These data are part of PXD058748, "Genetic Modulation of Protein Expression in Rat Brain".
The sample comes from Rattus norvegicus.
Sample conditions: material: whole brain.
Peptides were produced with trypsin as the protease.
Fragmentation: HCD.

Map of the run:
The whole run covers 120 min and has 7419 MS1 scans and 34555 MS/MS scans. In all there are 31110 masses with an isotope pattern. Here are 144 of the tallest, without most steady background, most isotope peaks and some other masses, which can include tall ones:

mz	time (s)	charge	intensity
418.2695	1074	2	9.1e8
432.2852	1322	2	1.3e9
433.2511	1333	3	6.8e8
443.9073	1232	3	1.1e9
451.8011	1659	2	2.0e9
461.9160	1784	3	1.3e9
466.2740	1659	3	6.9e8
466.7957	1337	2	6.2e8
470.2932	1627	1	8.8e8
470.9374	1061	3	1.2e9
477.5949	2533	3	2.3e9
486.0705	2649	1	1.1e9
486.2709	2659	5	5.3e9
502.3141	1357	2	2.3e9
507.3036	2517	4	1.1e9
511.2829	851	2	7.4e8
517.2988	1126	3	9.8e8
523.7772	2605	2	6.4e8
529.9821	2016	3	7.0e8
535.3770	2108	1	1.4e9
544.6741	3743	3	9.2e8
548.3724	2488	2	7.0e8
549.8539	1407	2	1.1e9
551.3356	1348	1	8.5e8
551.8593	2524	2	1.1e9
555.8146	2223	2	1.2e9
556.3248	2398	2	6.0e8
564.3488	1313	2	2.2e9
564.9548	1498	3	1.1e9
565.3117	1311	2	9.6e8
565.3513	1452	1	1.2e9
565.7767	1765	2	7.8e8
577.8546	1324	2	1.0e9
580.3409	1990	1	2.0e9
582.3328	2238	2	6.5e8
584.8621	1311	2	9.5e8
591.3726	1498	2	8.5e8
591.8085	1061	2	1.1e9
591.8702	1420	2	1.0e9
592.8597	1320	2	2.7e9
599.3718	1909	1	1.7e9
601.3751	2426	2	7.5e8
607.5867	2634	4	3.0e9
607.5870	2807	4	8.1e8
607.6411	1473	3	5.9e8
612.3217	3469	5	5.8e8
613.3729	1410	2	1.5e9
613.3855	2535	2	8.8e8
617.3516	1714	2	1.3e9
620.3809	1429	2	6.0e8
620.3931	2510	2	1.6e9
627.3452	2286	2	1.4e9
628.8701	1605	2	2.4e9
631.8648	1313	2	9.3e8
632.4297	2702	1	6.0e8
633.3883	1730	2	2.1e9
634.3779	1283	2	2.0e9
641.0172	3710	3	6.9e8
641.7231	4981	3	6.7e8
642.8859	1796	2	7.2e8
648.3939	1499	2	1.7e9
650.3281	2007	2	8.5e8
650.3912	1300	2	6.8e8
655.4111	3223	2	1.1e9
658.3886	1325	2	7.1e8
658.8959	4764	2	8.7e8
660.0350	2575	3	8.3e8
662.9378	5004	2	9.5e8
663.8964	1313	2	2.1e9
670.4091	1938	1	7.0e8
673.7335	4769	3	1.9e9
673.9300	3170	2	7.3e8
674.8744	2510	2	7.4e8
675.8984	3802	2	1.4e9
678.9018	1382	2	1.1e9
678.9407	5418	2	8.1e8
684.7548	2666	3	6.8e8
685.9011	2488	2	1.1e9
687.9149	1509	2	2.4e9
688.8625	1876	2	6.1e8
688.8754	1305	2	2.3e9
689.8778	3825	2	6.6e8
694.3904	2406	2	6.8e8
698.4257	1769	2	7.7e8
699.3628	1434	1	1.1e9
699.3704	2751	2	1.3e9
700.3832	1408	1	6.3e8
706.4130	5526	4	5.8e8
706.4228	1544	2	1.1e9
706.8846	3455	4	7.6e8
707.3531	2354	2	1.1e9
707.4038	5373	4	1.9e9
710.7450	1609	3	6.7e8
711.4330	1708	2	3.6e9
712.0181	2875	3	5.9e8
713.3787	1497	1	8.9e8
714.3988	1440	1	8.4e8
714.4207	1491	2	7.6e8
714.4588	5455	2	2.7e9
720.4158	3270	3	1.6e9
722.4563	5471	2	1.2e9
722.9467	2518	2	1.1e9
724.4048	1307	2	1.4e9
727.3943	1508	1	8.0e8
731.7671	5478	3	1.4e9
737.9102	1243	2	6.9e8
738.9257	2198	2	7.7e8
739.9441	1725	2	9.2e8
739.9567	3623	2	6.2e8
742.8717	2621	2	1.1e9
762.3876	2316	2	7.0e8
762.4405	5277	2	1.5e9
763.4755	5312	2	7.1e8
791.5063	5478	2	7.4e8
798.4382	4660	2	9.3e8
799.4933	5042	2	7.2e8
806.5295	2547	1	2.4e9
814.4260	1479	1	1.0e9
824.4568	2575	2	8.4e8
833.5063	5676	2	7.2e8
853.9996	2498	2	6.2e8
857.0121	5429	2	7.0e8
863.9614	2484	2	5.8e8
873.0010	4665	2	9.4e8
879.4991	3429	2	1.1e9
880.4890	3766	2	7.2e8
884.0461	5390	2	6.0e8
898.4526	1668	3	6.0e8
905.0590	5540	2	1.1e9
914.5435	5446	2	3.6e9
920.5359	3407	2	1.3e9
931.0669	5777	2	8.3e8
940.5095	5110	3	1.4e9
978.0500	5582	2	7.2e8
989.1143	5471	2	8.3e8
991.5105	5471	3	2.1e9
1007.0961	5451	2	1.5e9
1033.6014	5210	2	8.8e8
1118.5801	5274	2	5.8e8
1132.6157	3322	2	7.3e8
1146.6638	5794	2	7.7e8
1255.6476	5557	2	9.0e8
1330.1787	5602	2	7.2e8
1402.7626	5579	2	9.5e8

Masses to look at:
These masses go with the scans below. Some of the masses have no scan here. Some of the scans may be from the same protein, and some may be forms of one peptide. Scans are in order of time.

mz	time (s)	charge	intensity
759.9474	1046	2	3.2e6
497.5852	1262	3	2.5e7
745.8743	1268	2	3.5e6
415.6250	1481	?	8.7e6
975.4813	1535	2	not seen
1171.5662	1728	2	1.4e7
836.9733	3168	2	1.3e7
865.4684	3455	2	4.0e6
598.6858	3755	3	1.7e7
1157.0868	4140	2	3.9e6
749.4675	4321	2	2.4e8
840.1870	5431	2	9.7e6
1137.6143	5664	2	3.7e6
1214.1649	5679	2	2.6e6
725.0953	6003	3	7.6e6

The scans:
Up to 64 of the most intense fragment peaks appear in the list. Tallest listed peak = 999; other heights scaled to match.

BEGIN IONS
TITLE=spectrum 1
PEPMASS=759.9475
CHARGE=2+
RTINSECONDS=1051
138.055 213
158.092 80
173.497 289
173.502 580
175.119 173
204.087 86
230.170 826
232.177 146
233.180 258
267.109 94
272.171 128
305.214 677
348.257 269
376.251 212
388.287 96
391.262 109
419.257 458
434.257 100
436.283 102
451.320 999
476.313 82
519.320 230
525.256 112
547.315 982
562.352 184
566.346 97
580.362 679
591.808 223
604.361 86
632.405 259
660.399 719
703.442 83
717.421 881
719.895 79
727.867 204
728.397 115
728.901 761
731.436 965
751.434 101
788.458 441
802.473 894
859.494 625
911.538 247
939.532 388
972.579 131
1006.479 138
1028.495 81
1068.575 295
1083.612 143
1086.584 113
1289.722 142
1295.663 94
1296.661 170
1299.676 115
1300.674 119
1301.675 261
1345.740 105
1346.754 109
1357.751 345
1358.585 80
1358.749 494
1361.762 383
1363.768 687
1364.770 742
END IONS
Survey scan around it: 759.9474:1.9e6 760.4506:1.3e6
Fragment ions: 451.320 y1, 580.362 y2, 717.421 y3, 788.458 y4, 859.494 y5, 972.579 y6, 419.257 b1, 547.315 b2, 660.399 b3, 731.436 b4, 802.473 b5, 939.532 b6, 1068.575 b7, 562.352 y2-H2O, 1083.612 y7-NH3, 391.262 a1, 519.320 a2, 632.405 a3, 703.442 a4, 911.538 a6, 751.434 parent-NH3 2+, 267.109 internal-HE, 305.214 whole tag
What it could be: {"(tmtpro)-NQIAAHEK(tmtpro)": "99%"}
From: MIA SH3 domain ER export factor 3 (Mia3, A0ABK0LMS4)

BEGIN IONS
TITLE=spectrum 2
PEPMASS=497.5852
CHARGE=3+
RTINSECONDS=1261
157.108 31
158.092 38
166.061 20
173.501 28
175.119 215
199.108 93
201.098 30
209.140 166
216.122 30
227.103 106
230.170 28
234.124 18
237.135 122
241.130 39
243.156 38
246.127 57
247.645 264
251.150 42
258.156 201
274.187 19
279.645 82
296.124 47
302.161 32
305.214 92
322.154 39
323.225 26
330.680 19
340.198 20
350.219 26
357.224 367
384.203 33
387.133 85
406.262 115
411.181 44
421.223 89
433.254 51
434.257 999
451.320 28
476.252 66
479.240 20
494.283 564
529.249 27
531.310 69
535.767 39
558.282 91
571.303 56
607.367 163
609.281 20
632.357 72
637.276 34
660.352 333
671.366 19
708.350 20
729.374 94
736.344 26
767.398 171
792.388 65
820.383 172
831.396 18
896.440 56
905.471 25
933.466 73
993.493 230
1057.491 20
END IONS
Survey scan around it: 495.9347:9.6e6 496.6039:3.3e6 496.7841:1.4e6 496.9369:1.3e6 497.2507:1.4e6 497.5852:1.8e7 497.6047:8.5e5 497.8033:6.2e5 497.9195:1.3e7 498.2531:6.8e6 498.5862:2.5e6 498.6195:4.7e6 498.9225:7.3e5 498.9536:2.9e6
Fragment ions: 175.119 y1, 322.154 y2, 421.223 y3, 558.282 y4, 279.645 y4 2+, 671.366 y5, 831.396 y6, 1057.491 y8, 529.249 y8 2+, 434.257 b1, 531.310 b2, 660.352 b3, 820.383 b4, 933.466 b5, 535.767 b6 2+, 157.108 y1-H2O, 158.092 y1-NH3, 258.156 y2-CH4SO, 357.224 y3-CH4SO, 494.283 y4-CH4SO, 247.645 y4-CH4SO 2+, 607.367 y5-CH4SO, 767.398 y6-CH4SO, 896.440 y7-CH4SO, 993.493 y8-CH4SO, 406.262 a1, 632.357 a3, 792.388 a4, 905.471 a5, 476.252 parent-CH4SO 3+, 350.219 internal-IHV, 387.133 internal-PEC(cam), 411.181 internal-C(cam)IH, 637.276 internal-PEC(cam)IH, 736.344 internal-PEC(cam)IHV, 305.214 whole tag
What it could be: {"(tmtpro)-EPEC(cam)IHVM(ox)R": "99%"}
From: Heat shock 70 kDa protein 12A (Hspa12a, A0A8I6A691)

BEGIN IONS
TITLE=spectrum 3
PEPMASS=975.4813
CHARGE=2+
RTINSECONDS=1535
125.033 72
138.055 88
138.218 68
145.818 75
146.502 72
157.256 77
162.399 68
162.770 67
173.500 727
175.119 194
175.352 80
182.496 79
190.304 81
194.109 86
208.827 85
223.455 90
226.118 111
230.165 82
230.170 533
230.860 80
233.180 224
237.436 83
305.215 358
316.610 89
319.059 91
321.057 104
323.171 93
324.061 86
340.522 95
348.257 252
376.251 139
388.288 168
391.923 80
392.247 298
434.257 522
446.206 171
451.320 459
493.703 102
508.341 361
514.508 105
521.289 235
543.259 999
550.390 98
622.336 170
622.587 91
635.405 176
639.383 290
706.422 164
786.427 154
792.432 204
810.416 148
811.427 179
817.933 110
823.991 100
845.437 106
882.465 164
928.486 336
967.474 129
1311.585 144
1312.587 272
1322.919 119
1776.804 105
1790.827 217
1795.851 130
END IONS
Fragment ions: 451.320 y1, 508.341 y2, 639.383 y3, 811.427 y5, 882.465 y6, 392.247 b1, 521.289 b2, 622.336 b3, 810.416 b5, 1311.585 b10, 305.215 whole tag
What it could be: {"(tmtpro)-SETTSEEAGDMGK(tmtpro)": "99%"}
From: MIA SH3 domain ER export factor 3 (Mia3, A0ABK0LMS4)

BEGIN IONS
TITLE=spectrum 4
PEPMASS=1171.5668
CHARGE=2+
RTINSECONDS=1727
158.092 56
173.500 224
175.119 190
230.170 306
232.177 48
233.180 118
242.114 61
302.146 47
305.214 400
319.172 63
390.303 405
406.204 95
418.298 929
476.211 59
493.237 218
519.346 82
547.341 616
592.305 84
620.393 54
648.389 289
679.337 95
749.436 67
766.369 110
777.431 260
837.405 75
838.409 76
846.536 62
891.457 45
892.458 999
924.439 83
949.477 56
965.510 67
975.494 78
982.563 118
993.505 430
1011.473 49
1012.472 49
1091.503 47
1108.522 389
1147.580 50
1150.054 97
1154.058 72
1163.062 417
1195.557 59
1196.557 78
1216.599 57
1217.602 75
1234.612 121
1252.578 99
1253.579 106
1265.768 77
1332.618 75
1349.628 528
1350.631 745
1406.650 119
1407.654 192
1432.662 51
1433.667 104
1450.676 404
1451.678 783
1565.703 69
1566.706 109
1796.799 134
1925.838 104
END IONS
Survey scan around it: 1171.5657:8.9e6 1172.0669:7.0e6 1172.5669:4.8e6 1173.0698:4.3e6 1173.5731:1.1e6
Fragment ions: 175.119 y1, 319.172 y3, 406.204 y4, 493.237 y5, 592.305 y6, 679.337 y7, 766.369 y8, 837.405 y9, 924.439 y10, 1011.473 y11, 1108.522 y12, 1195.557 y13, 1252.578 y14, 1349.628 y15, 1450.676 y16, 1565.703 y17, 418.298 b1, 547.341 b2, 648.389 b3, 777.431 b4, 892.458 b5, 993.505 b6, 1147.580 b8, 1234.612 b9, 158.092 y1-NH3, 302.146 y3-NH3, 476.211 y5-NH3, 1091.503 y12-NH3, 1432.662 y16-H2O, 975.494 b6-H2O, 1216.599 b9-H2O, 390.303 a1, 519.346 a2, 620.393 a3, 749.436 a4, 965.510 a6, 1163.062 parent-NH3 2+, 242.114 internal-PGS, 305.214 whole tag, 838.409 y9 iso1, 1012.472 y11 iso1, 1196.557 y13 iso1, 1217.602 b9-H2O iso1, 1253.579 y14 iso1, 1350.631 y15 iso1, 1566.706 y17 iso1
What it could be: {"(tmtpro)-LETEDTPGSPSSASSVSSGSR": "99%"}
From: Lamin B2 (Lmnb2, D3ZLC1)

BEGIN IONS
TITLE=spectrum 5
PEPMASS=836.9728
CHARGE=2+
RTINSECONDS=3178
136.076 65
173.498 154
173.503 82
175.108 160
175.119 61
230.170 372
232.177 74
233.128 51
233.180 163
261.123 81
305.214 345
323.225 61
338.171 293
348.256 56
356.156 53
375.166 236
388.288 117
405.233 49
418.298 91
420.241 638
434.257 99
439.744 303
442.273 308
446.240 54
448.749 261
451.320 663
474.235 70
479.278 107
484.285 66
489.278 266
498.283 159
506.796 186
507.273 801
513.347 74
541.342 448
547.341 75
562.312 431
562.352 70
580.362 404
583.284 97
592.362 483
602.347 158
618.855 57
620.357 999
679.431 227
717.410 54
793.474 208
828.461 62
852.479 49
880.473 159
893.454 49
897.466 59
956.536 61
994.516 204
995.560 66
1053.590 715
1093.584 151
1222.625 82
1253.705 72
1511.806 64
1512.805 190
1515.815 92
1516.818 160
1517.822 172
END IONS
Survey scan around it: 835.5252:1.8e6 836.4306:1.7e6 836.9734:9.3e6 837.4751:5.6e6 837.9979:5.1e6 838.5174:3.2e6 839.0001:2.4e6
Fragment ions: 451.320 y1, 580.362 y2, 679.431 y3, 793.474 y4, 956.536 y5, 1053.590 y6, 1253.705 y8, 420.241 b1, 507.273 b2, 620.357 b3, 717.410 b4, 880.473 b5, 994.516 b6, 1093.584 b7, 1222.625 b8, 562.352 y2-H2O, 602.347 b3-H2O, 479.278 a2, 592.362 a3, 852.479 a5, 828.461 parent-NH3 2+, 233.128 internal-PY-CO, 261.123 internal-PY, 375.166 internal-PYN, 474.235 internal-PYNV, 136.076 Imm-Y, 305.214 whole tag
What it could be: {"(tmtpro)-DSLPYNVEK(tmtpro)": "99%"}
From: MIA SH3 domain ER export factor 3 (Mia3, A0ABK0LMS4)

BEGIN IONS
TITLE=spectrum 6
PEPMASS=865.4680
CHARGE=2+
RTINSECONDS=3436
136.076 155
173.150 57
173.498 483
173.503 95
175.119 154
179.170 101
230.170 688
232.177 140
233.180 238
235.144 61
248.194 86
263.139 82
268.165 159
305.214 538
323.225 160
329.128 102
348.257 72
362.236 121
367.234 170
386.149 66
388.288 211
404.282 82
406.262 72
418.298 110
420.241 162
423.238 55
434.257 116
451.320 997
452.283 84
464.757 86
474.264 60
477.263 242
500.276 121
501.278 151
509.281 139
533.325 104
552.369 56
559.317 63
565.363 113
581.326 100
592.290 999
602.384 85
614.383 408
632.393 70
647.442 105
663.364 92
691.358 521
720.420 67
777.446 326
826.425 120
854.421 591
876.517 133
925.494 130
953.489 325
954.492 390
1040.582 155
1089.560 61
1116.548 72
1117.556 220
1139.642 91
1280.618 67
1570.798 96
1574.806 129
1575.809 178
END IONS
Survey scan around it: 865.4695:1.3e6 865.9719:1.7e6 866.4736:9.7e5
Fragment ions: 451.320 y1, 614.383 y2, 777.446 y3, 876.517 y4, 362.236 b1, 477.263 b2, 592.290 b3, 691.358 b4, 854.421 b5, 953.489 b6, 1116.548 b7, 663.364 a4, 826.425 a5, 925.494 a6, 136.076 Imm-Y, 305.214 whole tag, 954.492 b6 iso1
What it could be: {"(tmtpro)-GDDVYVYYK(tmtpro)": "99%"}
From: MIA SH3 domain ER export factor 3 (Mia3, A0ABK0LMS4)

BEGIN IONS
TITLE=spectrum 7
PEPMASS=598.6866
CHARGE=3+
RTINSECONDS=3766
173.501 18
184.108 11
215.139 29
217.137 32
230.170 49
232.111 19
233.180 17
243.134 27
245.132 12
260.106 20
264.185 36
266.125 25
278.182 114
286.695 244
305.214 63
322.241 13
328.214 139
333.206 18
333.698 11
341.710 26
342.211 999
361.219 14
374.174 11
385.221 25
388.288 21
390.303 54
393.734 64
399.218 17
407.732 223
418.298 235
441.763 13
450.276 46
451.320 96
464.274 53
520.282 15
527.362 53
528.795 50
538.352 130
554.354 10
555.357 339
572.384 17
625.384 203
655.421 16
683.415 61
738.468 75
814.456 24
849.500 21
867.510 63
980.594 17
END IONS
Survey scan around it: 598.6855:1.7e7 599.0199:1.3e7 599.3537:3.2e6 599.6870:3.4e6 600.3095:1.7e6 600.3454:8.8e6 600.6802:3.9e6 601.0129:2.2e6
Fragment ions: 451.320 y1, 538.352 y2, 625.384 y3, 738.468 y4, 867.510 y5, 980.594 y6, 418.298 b1, 555.357 b2, 278.182 b2 2+, 683.415 b3, 342.211 b3 2+, 814.456 b4, 407.732 b4 2+, 464.274 b5 2+, 528.795 b6 2+, 849.500 y5-H2O, 333.206 b3-H2O 2+, 333.698 b3-NH3 2+, 399.218 b4-NH3 2+, 520.282 b6-NH3 2+, 390.303 a1, 527.362 a2, 655.421 a3, 215.139 internal-IE-CO, 217.137 internal-MI-CO, 232.111 internal-QM-CO, 243.134 internal-IE, 245.132 internal-MI, 260.106 internal-QM, 266.125 internal-HQ, 374.174 internal-MIE, 305.214 whole tag
What it could be: {"(tmtpro)-LHQMIELSSK(tmtpro)": "99%"}
From: Heat shock 70 kDa protein 12A (Hspa12a, A0A8I6A691)

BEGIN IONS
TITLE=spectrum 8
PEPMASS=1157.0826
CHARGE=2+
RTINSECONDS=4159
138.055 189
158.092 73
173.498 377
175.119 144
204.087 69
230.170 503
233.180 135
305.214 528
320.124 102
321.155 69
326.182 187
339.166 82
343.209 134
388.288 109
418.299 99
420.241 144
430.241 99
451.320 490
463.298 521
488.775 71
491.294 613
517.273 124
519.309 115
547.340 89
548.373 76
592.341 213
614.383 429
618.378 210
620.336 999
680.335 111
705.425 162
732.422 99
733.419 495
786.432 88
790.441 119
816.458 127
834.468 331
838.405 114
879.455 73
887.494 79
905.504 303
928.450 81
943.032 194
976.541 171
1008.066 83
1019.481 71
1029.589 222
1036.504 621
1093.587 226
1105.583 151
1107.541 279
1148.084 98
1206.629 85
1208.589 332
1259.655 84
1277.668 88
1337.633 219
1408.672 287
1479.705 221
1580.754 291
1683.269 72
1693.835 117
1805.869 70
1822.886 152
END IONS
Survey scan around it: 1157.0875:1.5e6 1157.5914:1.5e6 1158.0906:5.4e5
Fragment ions: 175.119 y1, 343.209 y3, 430.241 y4, 517.273 y5, 680.335 y6, 838.405 y8, 1036.504 y10, 1107.541 y11, 1208.589 y12, 1337.633 y13, 1408.672 y14, 1479.705 y15, 1580.754 y16, 1693.835 y17, 1822.886 y18, 491.294 b1, 620.336 b2, 733.419 b3, 834.468 b4, 905.504 b5, 976.541 b6, 1105.583 b7, 1206.629 b8, 1277.668 b9, 158.092 y1-NH3, 326.182 y3-NH3, 1019.481 y10-NH3, 1805.869 y18-NH3, 816.458 b4-H2O, 887.494 b5-H2O, 1259.655 b9-H2O, 463.298 a1, 592.341 a2, 705.425 a3, 1148.084 parent-H2O 2+, 305.214 whole tag
What it could be: {"(tmtpro)-WEITAAETAPTSAYSSPAR": "99%"}
From: Heat shock 70 kDa protein 12A (Hspa12a, A0A8I6A691)

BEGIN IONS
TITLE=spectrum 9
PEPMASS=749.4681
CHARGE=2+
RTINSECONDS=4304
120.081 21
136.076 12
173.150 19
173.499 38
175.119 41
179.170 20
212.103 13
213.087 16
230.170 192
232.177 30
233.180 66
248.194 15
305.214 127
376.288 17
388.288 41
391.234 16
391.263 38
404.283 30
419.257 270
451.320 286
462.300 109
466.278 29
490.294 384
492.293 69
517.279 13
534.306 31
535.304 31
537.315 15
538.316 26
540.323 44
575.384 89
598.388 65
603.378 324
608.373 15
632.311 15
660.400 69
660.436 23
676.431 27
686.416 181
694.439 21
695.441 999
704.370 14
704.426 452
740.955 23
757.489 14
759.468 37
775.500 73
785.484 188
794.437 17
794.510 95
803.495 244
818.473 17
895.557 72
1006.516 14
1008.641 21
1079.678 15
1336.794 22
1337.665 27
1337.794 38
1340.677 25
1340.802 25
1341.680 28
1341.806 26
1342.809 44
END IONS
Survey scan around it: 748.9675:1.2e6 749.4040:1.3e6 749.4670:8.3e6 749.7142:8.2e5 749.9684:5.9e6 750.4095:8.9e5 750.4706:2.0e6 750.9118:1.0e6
Fragment ions: 451.320 y1, 598.388 y2, 695.441 y3, 794.510 y4, 895.557 y5, 1008.641 y6, 1079.678 y7, 419.257 b1, 490.294 b2, 603.378 b3, 704.426 b4, 803.495 b5, 686.416 b4-H2O, 785.484 b5-H2O, 391.263 a1, 462.300 a2, 575.384 a3, 676.431 a4, 775.500 a5, 740.955 parent-NH3 2+, 120.081 Imm-F, 305.214 whole tag
What it could be: {"(tmtpro)-NAITVPFK(tmtpro)": "99%"}
From: Transcriptional regulator protein Pur-beta (Purb, Q68A21)

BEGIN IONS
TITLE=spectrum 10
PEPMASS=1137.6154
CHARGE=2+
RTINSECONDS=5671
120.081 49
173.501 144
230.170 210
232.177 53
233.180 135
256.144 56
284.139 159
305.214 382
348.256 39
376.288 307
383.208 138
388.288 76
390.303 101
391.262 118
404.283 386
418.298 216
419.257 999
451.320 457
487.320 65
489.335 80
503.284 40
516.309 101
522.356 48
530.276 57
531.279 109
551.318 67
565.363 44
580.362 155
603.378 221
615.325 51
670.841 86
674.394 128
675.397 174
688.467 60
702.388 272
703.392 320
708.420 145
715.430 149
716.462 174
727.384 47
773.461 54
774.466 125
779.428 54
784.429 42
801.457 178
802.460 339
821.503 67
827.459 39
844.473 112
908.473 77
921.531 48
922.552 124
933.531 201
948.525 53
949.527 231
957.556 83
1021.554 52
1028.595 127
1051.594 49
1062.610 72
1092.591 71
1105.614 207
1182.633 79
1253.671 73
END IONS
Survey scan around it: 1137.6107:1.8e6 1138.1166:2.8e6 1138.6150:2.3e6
Fragment ions: 451.320 y1, 580.362 y2, 708.420 y3, 821.503 y4, 922.552 y5, 1051.594 y6, 1182.633 y7, 1253.671 y8, 404.283 b1, 551.318 b2, 779.428 b4, 908.473 b5, 1021.554 b6, 1092.591 b7, 487.320 b2-CH4SO, 715.430 b4-CH4SO, 844.473 b5-CH4SO, 957.556 b6-CH4SO, 1028.595 b7-CH4SO, 376.288 a1, 1105.614 parent-CH4SO 2+, 305.214 whole tag
What it could be: {"(tmtpro)-VM(ox)LDELAMETLQEK(tmtpro)": "99%"}
From: GRIP1-associated protein 1 (Gripap1, Q9JHZ4)

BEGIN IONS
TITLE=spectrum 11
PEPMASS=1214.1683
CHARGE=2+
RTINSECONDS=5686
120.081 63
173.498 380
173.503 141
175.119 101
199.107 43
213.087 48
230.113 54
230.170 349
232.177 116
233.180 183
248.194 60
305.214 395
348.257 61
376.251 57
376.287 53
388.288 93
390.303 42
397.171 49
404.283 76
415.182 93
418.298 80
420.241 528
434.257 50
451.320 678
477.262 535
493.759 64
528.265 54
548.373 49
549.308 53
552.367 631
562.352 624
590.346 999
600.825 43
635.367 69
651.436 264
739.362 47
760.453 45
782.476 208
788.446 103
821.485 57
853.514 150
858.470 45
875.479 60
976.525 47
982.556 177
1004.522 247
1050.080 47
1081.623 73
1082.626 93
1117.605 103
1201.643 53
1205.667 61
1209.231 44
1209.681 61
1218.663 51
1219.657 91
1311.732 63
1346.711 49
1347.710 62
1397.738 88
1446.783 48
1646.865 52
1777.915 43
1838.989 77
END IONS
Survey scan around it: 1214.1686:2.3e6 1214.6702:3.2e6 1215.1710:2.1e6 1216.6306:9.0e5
Fragment ions: 451.320 y1, 552.367 y2, 651.436 y3, 782.476 y4, 853.514 y5, 982.556 y6, 1081.623 y7, 1209.681 y8, 420.241 b1, 477.262 b2, 590.346 b3, 788.446 b5, 875.479 b6, 1004.522 b7, 1117.605 b8, 1218.663 b9, 1346.711 b10, 562.352 a3, 760.453 a5, 976.525 a7, 199.107 internal-PT, 230.113 internal-TQ, 415.182 internal-PTSE, 528.265 internal-PTSEL, 305.214 whole tag, 1082.626 y7 iso1, 1347.710 b10 iso1
What it could be: {"(tmtpro)-DGLPTSELTQVEAMVTK(tmtpro)": "99%"}
From: Neuferricin (Cyb5d2, Q6AY62)

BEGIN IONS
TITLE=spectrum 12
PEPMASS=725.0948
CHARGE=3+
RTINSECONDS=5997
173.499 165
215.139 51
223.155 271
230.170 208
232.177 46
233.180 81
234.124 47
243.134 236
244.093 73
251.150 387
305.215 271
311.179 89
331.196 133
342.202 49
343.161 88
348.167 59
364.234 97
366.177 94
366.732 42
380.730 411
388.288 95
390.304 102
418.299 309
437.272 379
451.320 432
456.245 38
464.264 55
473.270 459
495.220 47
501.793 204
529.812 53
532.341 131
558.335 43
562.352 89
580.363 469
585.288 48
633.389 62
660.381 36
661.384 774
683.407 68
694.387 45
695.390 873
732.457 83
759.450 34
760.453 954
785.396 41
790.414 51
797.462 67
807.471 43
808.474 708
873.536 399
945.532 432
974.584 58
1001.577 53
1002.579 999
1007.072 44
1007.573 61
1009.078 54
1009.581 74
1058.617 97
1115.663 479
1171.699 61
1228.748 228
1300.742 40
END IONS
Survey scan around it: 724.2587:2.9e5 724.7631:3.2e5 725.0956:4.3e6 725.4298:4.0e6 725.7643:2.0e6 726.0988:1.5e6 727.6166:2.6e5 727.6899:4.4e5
Fragment ions: 451.320 y1, 580.363 y2, 695.390 y3, 808.474 y4, 945.532 y5, 473.270 y5 2+, 1058.617 y6, 529.812 y6 2+, 1171.699 y7, 1300.742 y8, 418.299 b1, 532.341 b2, 661.384 b3, 760.453 b4, 873.536 b5, 1002.579 b6, 1115.663 b7, 1228.748 b8, 683.407 b9 2+, 797.462 b11 2+, 562.352 y2-H2O, 464.264 y5-H2O 2+, 390.304 a1, 633.389 a3, 732.457 a4, 974.584 a6, 215.139 internal-LE-CO, 223.155 internal-LH-CO, 243.134 internal-LE, 244.093 internal-NE, 251.150 internal-LH, 342.202 internal-EVL, 343.161 internal-NEV, 364.234 internal-LLH, 366.177 internal-HLD, 456.245 internal-NEVL, 495.220 internal-HLDE, 305.215 whole tag
What it could be: {"(tmtpro)-INEVLELLHLDEK(tmtpro)": "99%"}
From: ATP-binding cassette, subfamily G (WHITE), member 3-like 4 (Abcg3l4, Q498U1)

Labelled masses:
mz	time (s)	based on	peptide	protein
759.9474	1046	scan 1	(tmtpro)-NQIAAHEK(tmtpro)	Mia3
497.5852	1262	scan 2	(tmtpro)-EPEC(cam)IHVM(ox)R	Hspa12a
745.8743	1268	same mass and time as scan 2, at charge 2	(tmtpro)-EPEC(cam)IHVM(ox)R	Hspa12a
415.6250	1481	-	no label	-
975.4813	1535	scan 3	(tmtpro)-SETTSEEAGDMGK(tmtpro)	Mia3
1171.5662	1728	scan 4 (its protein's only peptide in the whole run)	(tmtpro)-LETEDTPGSPSSASSVSSGSR	Lmnb2 (rests on one peptide)
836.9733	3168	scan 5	(tmtpro)-DSLPYNVEK(tmtpro)	Mia3
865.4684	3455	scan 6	(tmtpro)-GDDVYVYYK(tmtpro)	Mia3
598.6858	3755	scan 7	(tmtpro)-LHQMIELSSK(tmtpro)	Hspa12a
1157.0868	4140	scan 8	(tmtpro)-WEITAAETAPTSAYSSPAR	Hspa12a
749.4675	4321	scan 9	(tmtpro)-NAITVPFK(tmtpro)	Purb
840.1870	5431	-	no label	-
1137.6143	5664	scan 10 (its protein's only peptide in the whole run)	(tmtpro)-VM(ox)LDELAMETLQEK(tmtpro)	Gripap1 (rests on one peptide)
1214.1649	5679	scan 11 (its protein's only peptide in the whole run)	(tmtpro)-DGLPTSELTQVEAMVTK(tmtpro)	Cyb5d2 (rests on one peptide)
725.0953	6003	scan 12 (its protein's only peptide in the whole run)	(tmtpro)-INEVLELLHLDEK(tmtpro)	Abcg3l4 (rests on one peptide)

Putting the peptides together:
- Scans 1, 3, 5 and 6: 4 peptides of MIA SH3 domain ER export factor 3 (Mia3, A0ABK0LMS4). These scans cover residues 69-77, 777-789, 953-961 and 1655-1662 of its 1968 residues.
- Scans 2, 7 and 8: 3 peptides of Heat shock 70 kDa protein 12A (Hspa12a, A0A8I6A691). These scans cover residues 25-43, 93-101 and 267-276 of its 691 residues.